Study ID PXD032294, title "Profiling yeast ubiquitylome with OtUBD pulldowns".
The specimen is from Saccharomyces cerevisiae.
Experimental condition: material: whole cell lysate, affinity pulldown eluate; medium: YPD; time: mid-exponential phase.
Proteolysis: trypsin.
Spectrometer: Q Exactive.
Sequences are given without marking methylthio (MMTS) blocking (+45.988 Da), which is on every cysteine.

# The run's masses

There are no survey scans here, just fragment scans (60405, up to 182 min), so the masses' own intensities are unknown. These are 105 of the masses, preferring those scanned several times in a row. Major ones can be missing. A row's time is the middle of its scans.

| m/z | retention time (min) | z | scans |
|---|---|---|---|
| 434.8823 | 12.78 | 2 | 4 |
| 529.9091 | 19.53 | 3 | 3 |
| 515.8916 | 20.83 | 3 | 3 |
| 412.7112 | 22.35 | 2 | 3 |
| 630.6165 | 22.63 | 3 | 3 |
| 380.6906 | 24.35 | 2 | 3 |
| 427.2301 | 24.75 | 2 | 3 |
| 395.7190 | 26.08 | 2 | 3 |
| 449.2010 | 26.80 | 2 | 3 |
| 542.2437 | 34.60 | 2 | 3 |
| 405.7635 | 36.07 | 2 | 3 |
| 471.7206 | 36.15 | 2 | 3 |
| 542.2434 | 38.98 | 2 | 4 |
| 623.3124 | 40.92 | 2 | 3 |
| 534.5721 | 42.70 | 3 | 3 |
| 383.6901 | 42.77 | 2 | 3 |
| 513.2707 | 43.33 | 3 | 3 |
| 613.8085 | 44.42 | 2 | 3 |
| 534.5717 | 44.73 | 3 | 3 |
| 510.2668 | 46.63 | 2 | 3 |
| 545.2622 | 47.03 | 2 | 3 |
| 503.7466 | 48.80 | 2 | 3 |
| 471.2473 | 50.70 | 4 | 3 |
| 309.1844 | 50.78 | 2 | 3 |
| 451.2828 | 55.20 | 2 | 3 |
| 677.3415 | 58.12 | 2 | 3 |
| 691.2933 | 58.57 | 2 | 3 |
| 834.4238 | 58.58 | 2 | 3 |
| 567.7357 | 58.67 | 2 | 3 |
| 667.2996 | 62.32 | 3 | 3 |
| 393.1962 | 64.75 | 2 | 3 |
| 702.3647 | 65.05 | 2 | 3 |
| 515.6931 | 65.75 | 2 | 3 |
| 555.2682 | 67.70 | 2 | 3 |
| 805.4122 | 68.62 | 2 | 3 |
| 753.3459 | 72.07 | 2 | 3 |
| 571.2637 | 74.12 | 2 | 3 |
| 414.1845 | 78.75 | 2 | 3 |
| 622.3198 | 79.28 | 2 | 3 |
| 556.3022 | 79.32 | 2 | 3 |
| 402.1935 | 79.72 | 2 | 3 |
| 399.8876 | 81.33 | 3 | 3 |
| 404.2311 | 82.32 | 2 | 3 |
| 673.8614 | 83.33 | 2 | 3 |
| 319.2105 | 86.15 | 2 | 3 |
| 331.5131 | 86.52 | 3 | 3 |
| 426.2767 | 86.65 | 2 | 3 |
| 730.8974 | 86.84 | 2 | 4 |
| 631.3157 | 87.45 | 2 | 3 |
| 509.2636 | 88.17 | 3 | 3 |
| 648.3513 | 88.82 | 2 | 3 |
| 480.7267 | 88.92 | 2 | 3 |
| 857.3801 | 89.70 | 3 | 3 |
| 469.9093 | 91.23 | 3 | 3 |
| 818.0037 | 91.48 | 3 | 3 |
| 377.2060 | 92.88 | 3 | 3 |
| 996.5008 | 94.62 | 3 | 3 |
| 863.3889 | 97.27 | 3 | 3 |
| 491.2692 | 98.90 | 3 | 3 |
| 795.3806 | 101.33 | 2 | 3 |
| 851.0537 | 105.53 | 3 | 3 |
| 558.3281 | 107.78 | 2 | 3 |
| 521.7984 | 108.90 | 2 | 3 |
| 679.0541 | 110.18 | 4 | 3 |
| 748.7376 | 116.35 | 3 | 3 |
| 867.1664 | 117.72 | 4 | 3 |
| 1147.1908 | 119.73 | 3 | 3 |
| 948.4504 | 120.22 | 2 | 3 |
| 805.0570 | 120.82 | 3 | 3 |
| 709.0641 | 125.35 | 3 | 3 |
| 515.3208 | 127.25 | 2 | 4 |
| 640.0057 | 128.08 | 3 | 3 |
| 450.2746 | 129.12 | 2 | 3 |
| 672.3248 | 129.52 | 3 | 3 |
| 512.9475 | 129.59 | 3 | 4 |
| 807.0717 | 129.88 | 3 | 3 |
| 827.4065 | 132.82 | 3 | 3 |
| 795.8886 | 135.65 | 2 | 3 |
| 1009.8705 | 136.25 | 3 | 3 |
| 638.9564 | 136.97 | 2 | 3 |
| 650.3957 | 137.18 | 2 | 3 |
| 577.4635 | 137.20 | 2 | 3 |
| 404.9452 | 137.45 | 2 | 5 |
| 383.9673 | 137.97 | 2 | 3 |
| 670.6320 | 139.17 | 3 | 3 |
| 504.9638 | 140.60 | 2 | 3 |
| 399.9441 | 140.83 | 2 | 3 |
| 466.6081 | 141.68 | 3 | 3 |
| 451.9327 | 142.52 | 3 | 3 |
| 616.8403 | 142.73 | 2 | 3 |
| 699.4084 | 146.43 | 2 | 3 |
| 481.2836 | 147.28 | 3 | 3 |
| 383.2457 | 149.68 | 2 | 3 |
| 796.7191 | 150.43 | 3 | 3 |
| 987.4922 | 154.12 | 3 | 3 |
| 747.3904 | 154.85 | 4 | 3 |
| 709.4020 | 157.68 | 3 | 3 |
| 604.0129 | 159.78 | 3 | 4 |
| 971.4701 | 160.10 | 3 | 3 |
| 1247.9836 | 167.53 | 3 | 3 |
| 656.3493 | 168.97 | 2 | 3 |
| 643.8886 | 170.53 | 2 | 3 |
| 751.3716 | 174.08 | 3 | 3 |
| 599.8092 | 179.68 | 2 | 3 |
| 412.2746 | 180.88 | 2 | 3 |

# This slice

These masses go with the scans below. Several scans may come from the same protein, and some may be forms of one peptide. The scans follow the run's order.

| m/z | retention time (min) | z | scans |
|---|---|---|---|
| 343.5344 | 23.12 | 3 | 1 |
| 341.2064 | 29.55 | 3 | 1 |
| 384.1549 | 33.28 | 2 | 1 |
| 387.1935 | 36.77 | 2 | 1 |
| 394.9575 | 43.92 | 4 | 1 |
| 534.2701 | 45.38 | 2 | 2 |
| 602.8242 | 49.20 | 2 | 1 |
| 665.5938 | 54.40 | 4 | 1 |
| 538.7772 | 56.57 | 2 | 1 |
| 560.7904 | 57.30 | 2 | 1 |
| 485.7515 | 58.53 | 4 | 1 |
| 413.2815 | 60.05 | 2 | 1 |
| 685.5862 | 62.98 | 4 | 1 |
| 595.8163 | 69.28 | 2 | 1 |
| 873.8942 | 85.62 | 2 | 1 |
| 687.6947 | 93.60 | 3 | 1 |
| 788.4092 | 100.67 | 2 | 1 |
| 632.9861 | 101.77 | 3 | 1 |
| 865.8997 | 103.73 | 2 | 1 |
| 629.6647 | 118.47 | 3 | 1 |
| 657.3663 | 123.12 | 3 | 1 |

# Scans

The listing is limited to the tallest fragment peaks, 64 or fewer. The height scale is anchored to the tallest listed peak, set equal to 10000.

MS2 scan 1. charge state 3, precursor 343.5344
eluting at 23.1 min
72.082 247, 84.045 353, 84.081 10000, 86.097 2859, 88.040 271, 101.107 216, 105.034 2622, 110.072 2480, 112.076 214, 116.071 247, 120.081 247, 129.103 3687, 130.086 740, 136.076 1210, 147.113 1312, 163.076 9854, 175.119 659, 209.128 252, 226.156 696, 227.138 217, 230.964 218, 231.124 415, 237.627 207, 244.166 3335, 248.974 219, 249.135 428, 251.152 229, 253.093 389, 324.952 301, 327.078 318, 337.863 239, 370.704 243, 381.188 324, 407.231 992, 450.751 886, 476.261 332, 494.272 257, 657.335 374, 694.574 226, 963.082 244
ID: KHDKLYPK
Certainty: 98%
Protein: Vacuolar transporter chaperone complex subunit 2 (VTC2, P43585)
Assigned peaks:
| m/z | ion |
|---|---|
| 84.081 | imm. K-NH3 |
| 86.097 | imm. L/I |
| 88.040 | imm. D |
| 101.107 | a1 |
| 110.072 | imm. H |
| 129.103 | y1-H2O |
| 130.086 | y1-NH3 |
| 136.076 | imm. Y |
| 147.113 | y1 |
| 226.156 | y2-H2O |
| 227.138 | y2-NH3 |
| 244.166 | y2 |
| 249.135 | b2-NH3 |
| 337.863 | prec-NH3^3+ |
| 381.188 | b3 |
| 407.231 | y3 |
| 450.751 | y7^2+ |
| 494.272 | internal HDKL |

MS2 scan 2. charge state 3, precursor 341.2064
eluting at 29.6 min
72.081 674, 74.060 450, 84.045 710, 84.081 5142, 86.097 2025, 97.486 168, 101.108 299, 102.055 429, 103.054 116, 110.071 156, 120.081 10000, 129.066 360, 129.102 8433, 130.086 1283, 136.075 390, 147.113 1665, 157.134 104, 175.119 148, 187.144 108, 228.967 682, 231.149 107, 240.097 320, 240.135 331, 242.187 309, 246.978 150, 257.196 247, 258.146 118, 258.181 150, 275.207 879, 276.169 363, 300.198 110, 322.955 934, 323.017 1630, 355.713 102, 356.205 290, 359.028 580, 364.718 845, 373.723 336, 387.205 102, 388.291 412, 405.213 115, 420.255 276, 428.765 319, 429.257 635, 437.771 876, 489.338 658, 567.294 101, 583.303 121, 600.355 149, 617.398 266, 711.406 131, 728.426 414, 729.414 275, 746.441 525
ID: FKEQTLKK
Certainty: 99%
Protein: Vacuolar transporter chaperone complex subunit 2 (VTC2, P43585)
Assigned peaks:
| m/z | ion |
|---|---|
| 74.060 | y1^2+ |
| 84.045 | imm. E-H2O |
| 84.081 | imm. K-NH3 |
| 86.097 | imm. L/I |
| 101.108 | imm. K |
| 102.055 | imm. E |
| 120.081 | imm. F |
| 129.102 | y1-H2O |
| 130.086 | y1-NH3 |
| 147.113 | y1 |
| 240.135 | internal KE-H2O |
| 242.187 | internal LK |
| 257.196 | y2-H2O |
| 258.146 | internal KE |
| 258.181 | y2-NH3 |
| 275.207 | y2 |
| 276.169 | b2 |
| 300.198 | y5-H2O^2+ |
| 364.718 | y6-H2O^2+ |
| 373.723 | y6^2+ |
| 387.205 | b3-H2O |
| 388.291 | y3 |
| 405.213 | b3 |
| 428.765 | y7-H2O^2+ |
| 429.257 | y7-NH3^2+ |
| 437.771 | y7^2+ |
| 489.338 | y4 |
| 617.398 | y5 |
| 728.426 | y6-H2O |
| 729.414 | y6-NH3 |
| 746.441 | y6 |

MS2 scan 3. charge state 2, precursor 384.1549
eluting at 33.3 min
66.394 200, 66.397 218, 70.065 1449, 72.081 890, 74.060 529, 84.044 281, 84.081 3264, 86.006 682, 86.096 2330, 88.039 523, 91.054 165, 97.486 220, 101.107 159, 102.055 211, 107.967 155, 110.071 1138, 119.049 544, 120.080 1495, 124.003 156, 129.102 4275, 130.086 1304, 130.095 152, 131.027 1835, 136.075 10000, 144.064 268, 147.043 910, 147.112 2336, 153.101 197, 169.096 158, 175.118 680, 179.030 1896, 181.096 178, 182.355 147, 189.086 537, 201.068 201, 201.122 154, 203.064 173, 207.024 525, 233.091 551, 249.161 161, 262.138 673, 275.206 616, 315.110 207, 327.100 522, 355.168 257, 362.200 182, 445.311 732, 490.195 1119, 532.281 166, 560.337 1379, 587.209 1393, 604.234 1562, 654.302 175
ID: unknown

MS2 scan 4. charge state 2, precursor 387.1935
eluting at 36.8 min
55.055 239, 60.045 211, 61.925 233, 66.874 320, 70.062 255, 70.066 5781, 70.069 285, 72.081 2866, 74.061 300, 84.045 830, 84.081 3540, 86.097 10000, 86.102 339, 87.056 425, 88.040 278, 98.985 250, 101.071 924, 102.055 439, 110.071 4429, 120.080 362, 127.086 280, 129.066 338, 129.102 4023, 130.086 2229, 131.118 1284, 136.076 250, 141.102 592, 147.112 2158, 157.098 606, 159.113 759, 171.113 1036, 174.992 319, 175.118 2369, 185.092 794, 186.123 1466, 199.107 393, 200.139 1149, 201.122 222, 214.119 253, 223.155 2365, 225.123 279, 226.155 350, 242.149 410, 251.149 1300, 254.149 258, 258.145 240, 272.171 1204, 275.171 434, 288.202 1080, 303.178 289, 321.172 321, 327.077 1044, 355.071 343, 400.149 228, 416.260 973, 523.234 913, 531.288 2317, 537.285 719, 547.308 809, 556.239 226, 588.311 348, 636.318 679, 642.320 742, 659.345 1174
ID: HICVGAK
Certainty: 99%
Protein: Probable transporter MCH4 (MCH4, Q08268)
Assigned peaks:
| m/z | ion |
|---|---|
| 72.081 | imm. V |
| 84.081 | imm. K-NH3 |
| 86.097 | imm. L/I |
| 110.071 | imm. H |
| 129.102 | y1-H2O |
| 130.086 | y1-NH3 |
| 147.112 | y1 |
| 200.139 | y2-H2O |
| 201.122 | y2-NH3 |
| 223.155 | a2 |
| 251.149 | b2 |
| 258.145 | y3-NH3 |
| 275.171 | y3 |
| 400.149 | b3 |
| 523.234 | y5 |
| 556.239 | b5 |
| 636.318 | y6 |

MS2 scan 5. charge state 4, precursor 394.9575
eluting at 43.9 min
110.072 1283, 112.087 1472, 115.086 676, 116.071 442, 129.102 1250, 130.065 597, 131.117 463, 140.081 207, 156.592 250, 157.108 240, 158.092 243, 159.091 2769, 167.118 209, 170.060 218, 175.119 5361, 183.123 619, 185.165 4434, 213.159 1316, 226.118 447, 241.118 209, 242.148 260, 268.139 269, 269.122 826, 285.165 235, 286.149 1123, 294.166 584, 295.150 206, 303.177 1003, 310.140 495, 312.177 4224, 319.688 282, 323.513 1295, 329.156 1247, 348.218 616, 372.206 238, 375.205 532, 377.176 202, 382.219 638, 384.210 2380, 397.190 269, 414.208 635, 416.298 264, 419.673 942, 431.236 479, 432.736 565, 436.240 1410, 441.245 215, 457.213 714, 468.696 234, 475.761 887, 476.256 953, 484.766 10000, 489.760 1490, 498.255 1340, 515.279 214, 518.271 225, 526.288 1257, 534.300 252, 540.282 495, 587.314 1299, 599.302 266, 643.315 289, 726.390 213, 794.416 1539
ID: ERPIRDPNTWHR
Certainty: 99%
Protein: Vacuolar transporter chaperone complex subunit 2 (VTC2, P43585)
Assigned peaks:
| m/z | ion |
|---|---|
| 110.072 | imm. H |
| 112.087 | imm. R-NH3 |
| 156.592 | y2^2+ |
| 157.108 | y1-H2O |
| 158.092 | y1-NH3 |
| 159.091 | imm. W |
| 175.119 | y1 |
| 241.118 | y3-NH3^2+ |
| 268.139 | b2-H2O |
| 269.122 | b2-NH3 |
| 286.149 | b2 |
| 294.166 | y2-H2O |
| 295.150 | y2-NH3 |
| 312.177 | y2 |
| 375.205 | b6-H2O^2+ |
| 384.210 | b6^2+ |
| 397.190 | y6-NH3^2+ |
| 432.736 | b7^2+ |
| 489.760 | b8^2+ |
| 498.255 | y3 |
| 540.282 | b9^2+ |
| 599.302 | y4 |

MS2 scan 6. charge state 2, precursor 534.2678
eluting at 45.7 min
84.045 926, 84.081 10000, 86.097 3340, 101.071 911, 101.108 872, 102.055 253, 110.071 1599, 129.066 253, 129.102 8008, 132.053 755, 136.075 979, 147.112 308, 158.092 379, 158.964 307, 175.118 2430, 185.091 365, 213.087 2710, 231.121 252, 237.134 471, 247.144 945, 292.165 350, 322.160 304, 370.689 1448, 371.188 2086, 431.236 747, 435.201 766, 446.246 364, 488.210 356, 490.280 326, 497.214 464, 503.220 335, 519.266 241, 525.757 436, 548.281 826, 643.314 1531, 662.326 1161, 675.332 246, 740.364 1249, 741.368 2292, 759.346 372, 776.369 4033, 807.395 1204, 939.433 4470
ID: KYNNLMER
Certainty: 99%
Protein: Vacuolar transporter chaperone complex subunit 2 (VTC2, P43585)
Assigned peaks:
| m/z | ion |
|---|---|
| 84.045 | imm. E-H2O |
| 84.081 | imm. K-NH3 |
| 86.097 | imm. L/I |
| 101.108 | a1 |
| 102.055 | imm. E |
| 136.075 | imm. Y |
| 158.092 | y1-NH3 |
| 175.118 | y1 |
| 292.165 | b2 |
| 435.201 | y3 |
| 503.220 | b4-NH3 |
| 525.757 | prec-NH3^2+ |
| 548.281 | y4 |
| 662.326 | y5 |
| 759.346 | y6-NH3 |
| 776.369 | y6 |
| 939.433 | y7 |

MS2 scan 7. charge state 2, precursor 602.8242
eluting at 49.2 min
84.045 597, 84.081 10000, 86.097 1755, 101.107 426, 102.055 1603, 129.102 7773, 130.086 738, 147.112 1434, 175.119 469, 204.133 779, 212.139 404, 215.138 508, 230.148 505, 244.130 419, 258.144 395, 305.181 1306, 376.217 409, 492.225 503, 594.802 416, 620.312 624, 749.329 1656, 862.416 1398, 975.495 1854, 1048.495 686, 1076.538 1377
ID: KTLIEDEATGK
Certainty: 99%
Protein: Vacuolar transporter chaperone complex subunit 2 (VTC2, P43585)
Assigned peaks:
| m/z | ion |
|---|---|
| 84.045 | imm. E-H2O |
| 84.081 | imm. K-NH3 |
| 86.097 | imm. L/I |
| 101.107 | a1 |
| 102.055 | imm. E |
| 129.102 | y1-H2O |
| 130.086 | y1-NH3 |
| 147.112 | y1 |
| 204.133 | y2 |
| 212.139 | b2-H2O |
| 230.148 | b2 |
| 244.130 | y5-H2O^2+ |
| 305.181 | y3 |
| 376.217 | y4 |
| 749.329 | y7 |
| 862.416 | y8 |
| 975.495 | y9 |
| 1076.538 | y10 |

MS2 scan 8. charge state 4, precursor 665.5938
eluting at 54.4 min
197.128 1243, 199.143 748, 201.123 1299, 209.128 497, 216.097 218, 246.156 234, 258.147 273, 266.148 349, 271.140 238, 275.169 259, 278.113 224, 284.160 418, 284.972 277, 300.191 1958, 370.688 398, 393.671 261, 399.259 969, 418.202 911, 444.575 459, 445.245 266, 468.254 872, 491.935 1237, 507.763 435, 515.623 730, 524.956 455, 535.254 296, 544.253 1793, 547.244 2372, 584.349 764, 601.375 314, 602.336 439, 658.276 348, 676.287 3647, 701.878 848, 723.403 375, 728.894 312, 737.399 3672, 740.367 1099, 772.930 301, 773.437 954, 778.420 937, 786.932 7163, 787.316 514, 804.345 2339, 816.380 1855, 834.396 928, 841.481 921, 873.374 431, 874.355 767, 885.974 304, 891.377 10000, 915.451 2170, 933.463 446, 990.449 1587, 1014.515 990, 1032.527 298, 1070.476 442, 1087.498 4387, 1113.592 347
ID: RLSNLKEPQHQAAVPVSQEENER
Certainty: 99%
Protein: Vacuolar transporter chaperone complex subunit 2 (VTC2, P43585)
Assigned peaks:
| m/z | ion |
|---|---|
| 197.128 | internal VP |
| 201.123 | internal LS |
| 216.097 | internal SQ |
| 266.148 | internal PVS-H2O |
| 271.140 | internal QAA |
| 284.160 | internal PVS |
| 393.671 | y6-H2O^2+ |
| 418.202 | y3 |
| 444.575 | b11^3+ |
| 468.254 | b12^3+ |
| 491.935 | b13^3+ |
| 524.956 | b14^3+ |
| 544.253 | y9^2+ |
| 547.244 | y4 |
| 584.349 | b5 |
| 602.336 | b10^2+ |
| 658.276 | y5-H2O |
| 676.287 | y5 |
| 701.878 | b12^2+ |
| 737.399 | b13^2+ |
| 778.420 | b14-NH3^2+ |
| 786.932 | b14^2+ |
| 787.316 | y6-NH3 |
| 804.345 | y6 |
| 841.481 | b7 |
| 873.374 | y7-H2O |
| 874.355 | y7-NH3 |
| 891.377 | y7 |
| 990.449 | y8 |
| 1070.476 | y9-NH3 |
| 1087.498 | y9 |

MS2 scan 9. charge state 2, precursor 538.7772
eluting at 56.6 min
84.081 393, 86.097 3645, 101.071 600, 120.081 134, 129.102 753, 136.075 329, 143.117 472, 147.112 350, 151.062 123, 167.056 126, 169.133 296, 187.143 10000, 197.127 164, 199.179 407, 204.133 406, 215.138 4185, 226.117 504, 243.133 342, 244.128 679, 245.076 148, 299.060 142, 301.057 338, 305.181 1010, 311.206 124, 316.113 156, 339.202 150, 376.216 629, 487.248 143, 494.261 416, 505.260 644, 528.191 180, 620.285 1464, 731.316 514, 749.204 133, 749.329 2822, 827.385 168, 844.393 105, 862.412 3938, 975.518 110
Compared with scan 7, this peptide measures about 128.09 Da lighter. Shared peaks include that scan's y1, y2, y3, y4, y7 and y8.
ID: TLIEDEATGK
Certainty: 99%
Protein: Vacuolar transporter chaperone complex subunit 2 (VTC2, P43585)
Assigned peaks:
| m/z | ion |
|---|---|
| 84.081 | imm. K-NH3 |
| 86.097 | imm. L/I |
| 129.102 | y1-H2O |
| 147.112 | y1 |
| 187.143 | a2 |
| 197.127 | b2-H2O |
| 204.133 | y2 |
| 215.138 | b2 |
| 243.133 | internal IE |
| 244.128 | y5-H2O^2+ |
| 245.076 | internal ED |
| 305.181 | y3 |
| 316.113 | internal DEA |
| 376.216 | y4 |
| 487.248 | y5-H2O |
| 505.260 | y5 |
| 620.285 | y6 |
| 731.316 | y7-H2O |
| 749.329 | y7 |
| 862.412 | y8 |

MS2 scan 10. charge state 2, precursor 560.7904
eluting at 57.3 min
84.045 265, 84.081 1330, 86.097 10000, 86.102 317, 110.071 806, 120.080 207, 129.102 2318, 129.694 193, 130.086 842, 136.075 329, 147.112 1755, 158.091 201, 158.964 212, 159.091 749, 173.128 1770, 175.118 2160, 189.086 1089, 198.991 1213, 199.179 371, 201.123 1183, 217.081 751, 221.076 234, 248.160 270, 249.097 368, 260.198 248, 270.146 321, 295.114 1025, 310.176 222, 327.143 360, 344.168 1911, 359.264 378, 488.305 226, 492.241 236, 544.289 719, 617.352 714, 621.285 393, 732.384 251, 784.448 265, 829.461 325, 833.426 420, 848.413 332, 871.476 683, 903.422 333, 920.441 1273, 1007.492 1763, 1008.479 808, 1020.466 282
ID: ISSTDEEVLK
Certainty: 99%
Protein: Peroxisomal membrane protein PEX30 (PEX30, Q06169)
Assigned peaks:
| m/z | ion |
|---|---|
| 84.045 | imm. E-H2O |
| 84.081 | imm. K-NH3 |
| 86.097 | imm. L/I |
| 129.102 | y1-H2O |
| 130.086 | y1-NH3 |
| 147.112 | y1 |
| 173.128 | a2 |
| 189.086 | internal ST |
| 201.123 | b2 |
| 217.081 | internal TD |
| 260.198 | y2 |
| 270.146 | b3-H2O |
| 359.264 | y3 |
| 488.305 | y4 |
| 617.352 | y5 |
| 732.384 | y6 |
| 833.426 | y7 |
| 903.422 | y8-NH3 |
| 920.441 | y8 |
| 1007.492 | y9 |

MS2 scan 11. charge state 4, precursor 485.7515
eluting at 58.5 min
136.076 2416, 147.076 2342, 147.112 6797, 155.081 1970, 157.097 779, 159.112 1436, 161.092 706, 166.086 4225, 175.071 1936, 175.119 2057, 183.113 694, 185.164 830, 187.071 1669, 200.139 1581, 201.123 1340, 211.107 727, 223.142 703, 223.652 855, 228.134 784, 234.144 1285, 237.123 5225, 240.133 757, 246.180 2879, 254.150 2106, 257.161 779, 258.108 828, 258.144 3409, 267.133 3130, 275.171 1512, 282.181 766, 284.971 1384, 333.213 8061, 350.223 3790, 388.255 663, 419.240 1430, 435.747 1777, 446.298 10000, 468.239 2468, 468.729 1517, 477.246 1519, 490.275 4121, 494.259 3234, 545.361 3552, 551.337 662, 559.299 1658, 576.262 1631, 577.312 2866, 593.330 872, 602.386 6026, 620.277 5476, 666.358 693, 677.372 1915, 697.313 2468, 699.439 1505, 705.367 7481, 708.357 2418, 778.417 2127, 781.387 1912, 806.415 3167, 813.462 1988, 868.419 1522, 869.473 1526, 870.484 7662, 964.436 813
ID: not identified

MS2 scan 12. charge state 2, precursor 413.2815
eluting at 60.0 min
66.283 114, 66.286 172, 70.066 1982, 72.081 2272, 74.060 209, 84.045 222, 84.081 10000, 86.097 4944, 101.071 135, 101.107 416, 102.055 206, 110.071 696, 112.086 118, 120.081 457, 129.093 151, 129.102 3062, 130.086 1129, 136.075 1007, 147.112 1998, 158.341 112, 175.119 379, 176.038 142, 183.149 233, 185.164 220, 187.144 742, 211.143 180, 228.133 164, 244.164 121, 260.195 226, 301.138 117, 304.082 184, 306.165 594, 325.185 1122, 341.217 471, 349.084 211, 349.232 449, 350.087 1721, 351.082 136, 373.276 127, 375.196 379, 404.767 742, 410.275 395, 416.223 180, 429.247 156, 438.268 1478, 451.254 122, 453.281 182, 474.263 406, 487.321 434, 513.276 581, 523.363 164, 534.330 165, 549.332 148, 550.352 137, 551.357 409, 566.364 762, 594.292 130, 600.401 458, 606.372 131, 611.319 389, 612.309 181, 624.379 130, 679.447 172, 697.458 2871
ID: KPLNLLK
Certainty: 99%
Protein: Vacuolar transporter chaperone complex subunit 2 (VTC2, P43585)
Assigned peaks:
| m/z | ion |
|---|---|
| 70.066 | imm. P |
| 84.081 | imm. K-NH3 |
| 86.097 | imm. L/I |
| 101.107 | a1 |
| 129.102 | y1-H2O |
| 130.086 | y1-NH3 |
| 147.112 | y1 |
| 244.164 | y4^2+ |
| 260.195 | y2 |
| 325.185 | internal PLN |
| 341.217 | internal LNL |
| 349.232 | y6^2+ |
| 373.276 | y3 |
| 404.767 | prec-NH3^2+ |
| 438.268 | internal PLNL |
| 453.281 | b4 |
| 487.321 | y4 |
| 549.332 | b5-NH3 |
| 551.357 | internal PLNLL |
| 566.364 | b5 |
| 600.401 | y5 |
| 679.447 | b6 |
| 697.458 | y6 |

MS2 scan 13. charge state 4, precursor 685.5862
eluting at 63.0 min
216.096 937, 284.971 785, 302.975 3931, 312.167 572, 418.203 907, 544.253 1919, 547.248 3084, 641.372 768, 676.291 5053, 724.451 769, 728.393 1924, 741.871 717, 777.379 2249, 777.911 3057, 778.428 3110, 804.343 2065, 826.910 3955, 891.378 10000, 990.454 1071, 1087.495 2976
Relative to scan 8, this peptide measures about 79.97 Da heavier. Shared peaks include that scan's y3, y4, y5, y6, y7, y8, y9 and y9^2+. Moved by the same mass, divided by the ion's charge: scan 8's b12^2+ to 741.871, b13^2+ to 777.379, b14^2+ to 826.910.
ID: RLS(+79.97)NLKEPQHQAAVPVSQEENER
Certainty: 75%
Other contenders: anything else (25%)
Protein: Vacuolar transporter chaperone complex subunit 2 (VTC2, P43585), if the peptide is right
Assigned peaks:
| m/z | ion |
|---|---|
| 216.096 | internal SQ |
| 418.203 | y3 |
| 544.253 | y9^2+ |
| 547.248 | y4 |
| 676.291 | y5 |
| 728.393 | b13-H3PO4^2+ |
| 741.871 | b12^2+ |
| 777.379 | b13^2+ |
| 804.343 | y6 |
| 826.910 | b14^2+ |
| 891.378 | y7 |
| 990.454 | y8 |
| 1087.495 | y9 |

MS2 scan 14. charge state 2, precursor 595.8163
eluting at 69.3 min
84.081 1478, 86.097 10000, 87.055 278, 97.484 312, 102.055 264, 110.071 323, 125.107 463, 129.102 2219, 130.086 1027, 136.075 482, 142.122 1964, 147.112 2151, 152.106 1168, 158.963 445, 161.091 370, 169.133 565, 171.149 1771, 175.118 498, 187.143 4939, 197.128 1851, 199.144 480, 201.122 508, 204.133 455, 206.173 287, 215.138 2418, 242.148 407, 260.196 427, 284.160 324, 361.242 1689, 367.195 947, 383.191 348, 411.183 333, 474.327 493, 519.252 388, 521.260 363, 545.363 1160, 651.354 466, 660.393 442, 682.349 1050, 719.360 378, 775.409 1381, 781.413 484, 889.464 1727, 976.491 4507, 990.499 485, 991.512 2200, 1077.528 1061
ID: LTSNDDALTIK
Certainty: 99%
Protein: E3 ubiquitin-protein ligase listerin (RKR1, Q04781)
Assigned peaks:
| m/z | ion |
|---|---|
| 84.081 | imm. K-NH3 |
| 86.097 | imm. L/I |
| 87.055 | imm. N |
| 129.102 | y1-H2O |
| 130.086 | y1-NH3 |
| 147.112 | y1 |
| 187.143 | a2 |
| 197.128 | b2-H2O |
| 215.138 | b2 |
| 260.196 | y2 |
| 284.160 | b3-H2O |
| 361.242 | y3 |
| 474.327 | y4 |
| 545.363 | y5 |
| 660.393 | y6 |
| 775.409 | y7 |
| 889.464 | y8 |
| 976.491 | y9 |
| 1077.528 | y10 |

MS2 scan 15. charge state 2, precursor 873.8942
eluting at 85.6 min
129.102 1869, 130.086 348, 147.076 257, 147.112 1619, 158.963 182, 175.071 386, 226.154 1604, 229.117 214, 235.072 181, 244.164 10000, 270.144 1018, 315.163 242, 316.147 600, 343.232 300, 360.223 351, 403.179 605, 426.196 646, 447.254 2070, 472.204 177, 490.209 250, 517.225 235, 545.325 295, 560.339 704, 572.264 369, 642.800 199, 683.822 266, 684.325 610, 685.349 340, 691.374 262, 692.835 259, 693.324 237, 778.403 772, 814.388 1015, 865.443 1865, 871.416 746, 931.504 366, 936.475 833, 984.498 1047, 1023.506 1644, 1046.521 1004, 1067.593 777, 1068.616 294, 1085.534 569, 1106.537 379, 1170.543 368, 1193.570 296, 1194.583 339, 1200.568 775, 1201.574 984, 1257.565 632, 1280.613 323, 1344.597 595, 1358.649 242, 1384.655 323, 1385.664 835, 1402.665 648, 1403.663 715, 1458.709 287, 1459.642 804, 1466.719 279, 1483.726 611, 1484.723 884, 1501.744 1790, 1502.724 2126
ID: SSLDSSM(+15.99)SASSMISNVK
Certainty: 99%
Protein: Vacuolar transporter chaperone complex subunit 2 (VTC2, P43585)
Assigned peaks:
| m/z | ion |
|---|---|
| 129.102 | y1-H2O |
| 130.086 | y1-NH3 |
| 147.076 | a2 |
| 147.112 | y1 |
| 175.071 | b2 |
| 270.144 | b3-H2O |
| 315.163 | internal ISN |
| 316.147 | internal SLD |
| 360.223 | y3 |
| 403.179 | b4 |
| 447.254 | y4 |
| 472.204 | b5-H2O |
| 490.209 | b5 |
| 560.339 | y5 |
| 691.374 | y6 |
| 778.403 | y7 |
| 865.443 | y8 |
| 936.475 | y9 |
| 1023.506 | y10 |
| 1106.537 | y11-CH4SO |
| 1170.543 | y11 |
| 1193.570 | y12-CH4SO |
| 1194.583 | y12-CH4SO 13C |
| 1257.565 | y12 |
| 1280.613 | y13-CH4SO |
| 1344.597 | y13 |
| 1459.642 | y14 |

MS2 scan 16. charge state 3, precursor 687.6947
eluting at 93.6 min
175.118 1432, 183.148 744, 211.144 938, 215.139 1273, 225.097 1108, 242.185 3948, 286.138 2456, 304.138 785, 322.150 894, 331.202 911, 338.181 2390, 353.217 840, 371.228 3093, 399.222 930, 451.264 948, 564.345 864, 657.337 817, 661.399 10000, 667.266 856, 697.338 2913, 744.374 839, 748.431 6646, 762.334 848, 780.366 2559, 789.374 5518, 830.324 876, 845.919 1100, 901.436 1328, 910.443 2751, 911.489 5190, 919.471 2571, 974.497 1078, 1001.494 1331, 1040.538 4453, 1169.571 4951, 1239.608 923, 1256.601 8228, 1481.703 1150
ID: LKELPSHSEEYSPLLYR
Certainty: 99%
Protein: Vacuolar transporter chaperone complex subunit 2 (VTC2, P43585)
Assigned peaks:
| m/z | ion |
|---|---|
| 175.118 | y1 |
| 183.148 | internal LP-CO |
| 211.144 | internal LP |
| 225.097 | internal SH |
| 242.185 | b2 |
| 304.138 | internal PSH-H2O |
| 322.150 | internal PSH |
| 331.202 | y5^2+ |
| 338.181 | y2 |
| 353.217 | b3-H2O |
| 371.228 | b3 |
| 451.264 | y3 |
| 564.345 | y4 |
| 661.399 | y5 |
| 667.266 | internal PSHSEE |
| 697.338 | y11^2+ |
| 748.431 | y6 |
| 780.366 | y13-H2O^2+ |
| 789.374 | y13^2+ |
| 845.919 | y14^2+ |
| 901.436 | y15-H2O^2+ |
| 910.443 | y15^2+ |
| 911.489 | y7 |
| 974.497 | y16^2+ |
| 1040.538 | y8 |
| 1169.571 | y9 |
| 1256.601 | y10 |

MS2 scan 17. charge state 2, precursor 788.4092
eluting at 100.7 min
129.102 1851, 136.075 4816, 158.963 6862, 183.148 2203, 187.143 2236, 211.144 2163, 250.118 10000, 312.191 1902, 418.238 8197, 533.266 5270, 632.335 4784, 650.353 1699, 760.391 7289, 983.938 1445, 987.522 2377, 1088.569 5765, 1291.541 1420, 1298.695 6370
ID: NYPLTNIQVN(+0.98)GVSR
Certainty: 99%
Protein: E3 ubiquitin-protein ligase listerin (RKR1, Q04781)
Assigned peaks:
| m/z | ion |
|---|---|
| 136.075 | imm. Y |
| 183.148 | internal PL-CO |
| 211.144 | internal PL |
| 250.118 | a2 |
| 312.191 | internal PLT |
| 418.238 | y4 |
| 533.266 | y5 |
| 632.335 | y6 |
| 760.391 | y7 |
| 987.522 | y9 |
| 1088.569 | y10 |
| 1298.695 | y12 |

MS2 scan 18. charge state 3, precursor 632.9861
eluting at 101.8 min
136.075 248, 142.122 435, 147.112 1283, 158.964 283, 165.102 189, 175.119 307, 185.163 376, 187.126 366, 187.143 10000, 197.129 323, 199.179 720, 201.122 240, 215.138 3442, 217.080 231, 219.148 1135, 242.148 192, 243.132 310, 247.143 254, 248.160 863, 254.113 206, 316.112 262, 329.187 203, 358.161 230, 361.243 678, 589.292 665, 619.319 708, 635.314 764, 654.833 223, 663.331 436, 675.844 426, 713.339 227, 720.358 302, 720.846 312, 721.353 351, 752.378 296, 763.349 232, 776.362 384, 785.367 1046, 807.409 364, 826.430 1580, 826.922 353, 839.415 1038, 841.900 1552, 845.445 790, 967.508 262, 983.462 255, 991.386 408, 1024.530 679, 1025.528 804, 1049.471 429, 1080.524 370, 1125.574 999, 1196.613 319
Compared with scan 9, this peptide measures about 820.40 Da heavier. Shared peaks include that scan's b2 and y1. Moved by the same mass: scan 9's y2 to 1024.530 (y9 here), y3 to 1125.574 (y10 here), y4 to 1196.613 (y11 here).
ID: TLIEDEATGKSEFDLTK
Certainty: 99%
Protein: Vacuolar transporter chaperone complex subunit 2 (VTC2, P43585)
Assigned peaks:
| m/z | ion |
|---|---|
| 147.112 | y1 |
| 187.143 | a2 |
| 197.129 | b2-H2O |
| 215.138 | b2 |
| 217.080 | internal SE |
| 243.132 | internal IE |
| 248.160 | y2 |
| 316.112 | internal DEA |
| 358.161 | internal IED |
| 361.243 | y3 |
| 663.331 | y12^2+ |
| 720.846 | y13^2+ |
| 721.353 | y13^2+ 13C |
| 752.378 | y6 |
| 776.362 | y14-H2O^2+ |
| 785.367 | y14^2+ |
| 839.415 | y7 |
| 841.900 | y15^2+ |
| 967.508 | y8 |
| 1024.530 | y9 |
| 1025.528 | y9 13C |
| 1125.574 | y10 |
| 1196.613 | y11 |

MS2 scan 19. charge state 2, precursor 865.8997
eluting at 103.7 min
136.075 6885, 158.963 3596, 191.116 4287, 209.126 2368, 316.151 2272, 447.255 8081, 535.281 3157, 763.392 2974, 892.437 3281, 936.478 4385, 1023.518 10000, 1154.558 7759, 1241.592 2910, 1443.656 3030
Relative to scan 15, this peptide measures about 15.99 Da lighter. Recurring here: that scan's y4, y9 and y10. Moved by the same mass: that scan's y11 to 1154.558, y12 to 1241.592, y14 to 1443.656.
ID: SSLDSSMSASSMISNVK
Certainty: 90%
Protein: Vacuolar transporter chaperone complex subunit 2 (VTC2, P43585)
Assigned peaks:
| m/z | ion |
|---|---|
| 316.151 | internal SLD |
| 447.255 | y4 |
| 936.478 | y9 |
| 1023.518 | y10 |
| 1154.558 | y11 |
| 1241.592 | y12 |
| 1443.656 | y14 |

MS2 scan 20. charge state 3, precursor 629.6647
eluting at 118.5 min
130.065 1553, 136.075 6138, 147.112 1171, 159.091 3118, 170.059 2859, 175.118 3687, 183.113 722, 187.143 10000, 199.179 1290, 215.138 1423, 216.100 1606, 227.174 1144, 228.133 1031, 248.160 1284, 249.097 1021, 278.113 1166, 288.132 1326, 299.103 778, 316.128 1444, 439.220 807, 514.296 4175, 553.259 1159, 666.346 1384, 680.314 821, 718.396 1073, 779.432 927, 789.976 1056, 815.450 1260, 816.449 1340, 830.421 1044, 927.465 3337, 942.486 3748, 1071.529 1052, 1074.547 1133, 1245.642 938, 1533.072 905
ID: LNQTLSGVFPPDKWER
Certainty: 85%
Other contenders: anything else (15%)
Protein: E3 ubiquitin-protein ligase listerin (RKR1, Q04781)
Assigned peaks:
| m/z | ion |
|---|---|
| 159.091 | imm. W |
| 175.118 | y1 |
| 228.133 | b2 |
| 927.465 | y7 |

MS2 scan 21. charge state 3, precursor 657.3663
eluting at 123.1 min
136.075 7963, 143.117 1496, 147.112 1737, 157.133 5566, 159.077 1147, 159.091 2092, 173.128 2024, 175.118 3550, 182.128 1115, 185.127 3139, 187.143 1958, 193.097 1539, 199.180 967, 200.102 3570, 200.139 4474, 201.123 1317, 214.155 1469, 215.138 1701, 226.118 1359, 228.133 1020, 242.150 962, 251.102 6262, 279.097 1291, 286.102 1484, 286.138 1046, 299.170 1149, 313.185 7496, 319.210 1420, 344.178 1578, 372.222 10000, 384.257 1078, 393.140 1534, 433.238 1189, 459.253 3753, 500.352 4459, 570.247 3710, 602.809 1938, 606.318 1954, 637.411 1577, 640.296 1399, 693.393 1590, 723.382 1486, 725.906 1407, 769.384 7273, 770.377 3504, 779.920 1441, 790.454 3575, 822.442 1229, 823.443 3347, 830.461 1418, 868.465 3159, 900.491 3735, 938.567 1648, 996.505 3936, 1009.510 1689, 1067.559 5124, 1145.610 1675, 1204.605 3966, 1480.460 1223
ID: LAQVILQHAQVYFSPGAK
Certainty: 99%
Protein: E3 ubiquitin-protein ligase listerin (RKR1, Q04781)
Assigned peaks:
| m/z | ion |
|---|---|
| 136.075 | imm. Y |
| 147.112 | y1 |
| 157.133 | a2 |
| 185.127 | b2 |
| 200.102 | internal AQ |
| 200.139 | y2-H2O |
| 201.123 | y2-NH3 |
| 214.155 | internal LQ-CO |
| 226.118 | internal PGA |
| 228.133 | internal QV |
| 242.150 | internal LQ |
| 299.170 | internal AQV |
| 313.185 | b3 |
| 372.222 | y4 |
| 459.253 | y5 |
| 602.809 | y11^2+ |
| 606.318 | y6 |
| 723.382 | y13^2+ |
| 769.384 | y7 |
| 779.920 | y14^2+ |
| 868.465 | y8 |
| 996.505 | y9 |
| 1067.559 | y10 |
| 1204.605 | y11 |

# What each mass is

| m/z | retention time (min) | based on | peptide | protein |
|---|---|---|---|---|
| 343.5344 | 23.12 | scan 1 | KHDKLYPK | VTC2 |
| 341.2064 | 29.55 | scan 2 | FKEQTLKK | VTC2 |
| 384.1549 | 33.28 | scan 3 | unlabelled | - |
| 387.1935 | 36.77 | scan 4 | HICVGAK | MCH4 |
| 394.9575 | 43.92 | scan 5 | ERPIRDPNTWHR | VTC2 |
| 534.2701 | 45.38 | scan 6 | KYNNLMER | VTC2 |
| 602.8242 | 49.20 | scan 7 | KTLIEDEATGK | VTC2 |
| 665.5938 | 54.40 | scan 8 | RLSNLKEPQHQAAVPVSQEENER | VTC2 |
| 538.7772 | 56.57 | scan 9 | TLIEDEATGK | VTC2 |
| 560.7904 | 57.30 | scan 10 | ISSTDEEVLK | PEX30 |
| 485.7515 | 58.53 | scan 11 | unlabelled | - |
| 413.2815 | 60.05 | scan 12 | KPLNLLK | VTC2 |
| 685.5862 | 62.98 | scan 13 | RLS(+79.97)NLKEPQHQAAVPVSQEENER (uncertain) | VTC2, if the peptide is right |
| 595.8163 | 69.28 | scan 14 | LTSNDDALTIK | RKR1 |
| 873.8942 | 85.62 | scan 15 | SSLDSSM(+15.99)SASSMISNVK | VTC2 |
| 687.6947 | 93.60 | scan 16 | LKELPSHSEEYSPLLYR | VTC2 |
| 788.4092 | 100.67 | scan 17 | NYPLTNIQVN(+0.98)GVSR | RKR1 |
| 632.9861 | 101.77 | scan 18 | TLIEDEATGKSEFDLTK | VTC2 |
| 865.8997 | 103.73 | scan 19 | SSLDSSMSASSMISNVK | VTC2 |
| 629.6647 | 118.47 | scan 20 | LNQTLSGVFPPDKWER | RKR1 |
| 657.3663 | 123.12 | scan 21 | LAQVILQHAQVYFSPGAK | RKR1 |

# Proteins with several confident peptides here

- Scans 1, 2, 5, 6, 7, 8, 9, 12, 15, 16, 18 and 19: 11 peptides of Vacuolar transporter chaperone complex subunit 2 (VTC2, P43585). These scans cover residues 71-78, 131-138, 150-166, 323-340, 359-366, 436-447, 480-496, 581-603 and 670-676 of its 828 residues. Scan 13 may belong here too.
- Scans 14, 17, 20 and 21: 4 peptides of E3 ubiquitin-protein ligase listerin (RKR1, Q04781). These scans cover residues 445-460, 726-743, 1410-1420 and 1448-1461 of its 1562 residues.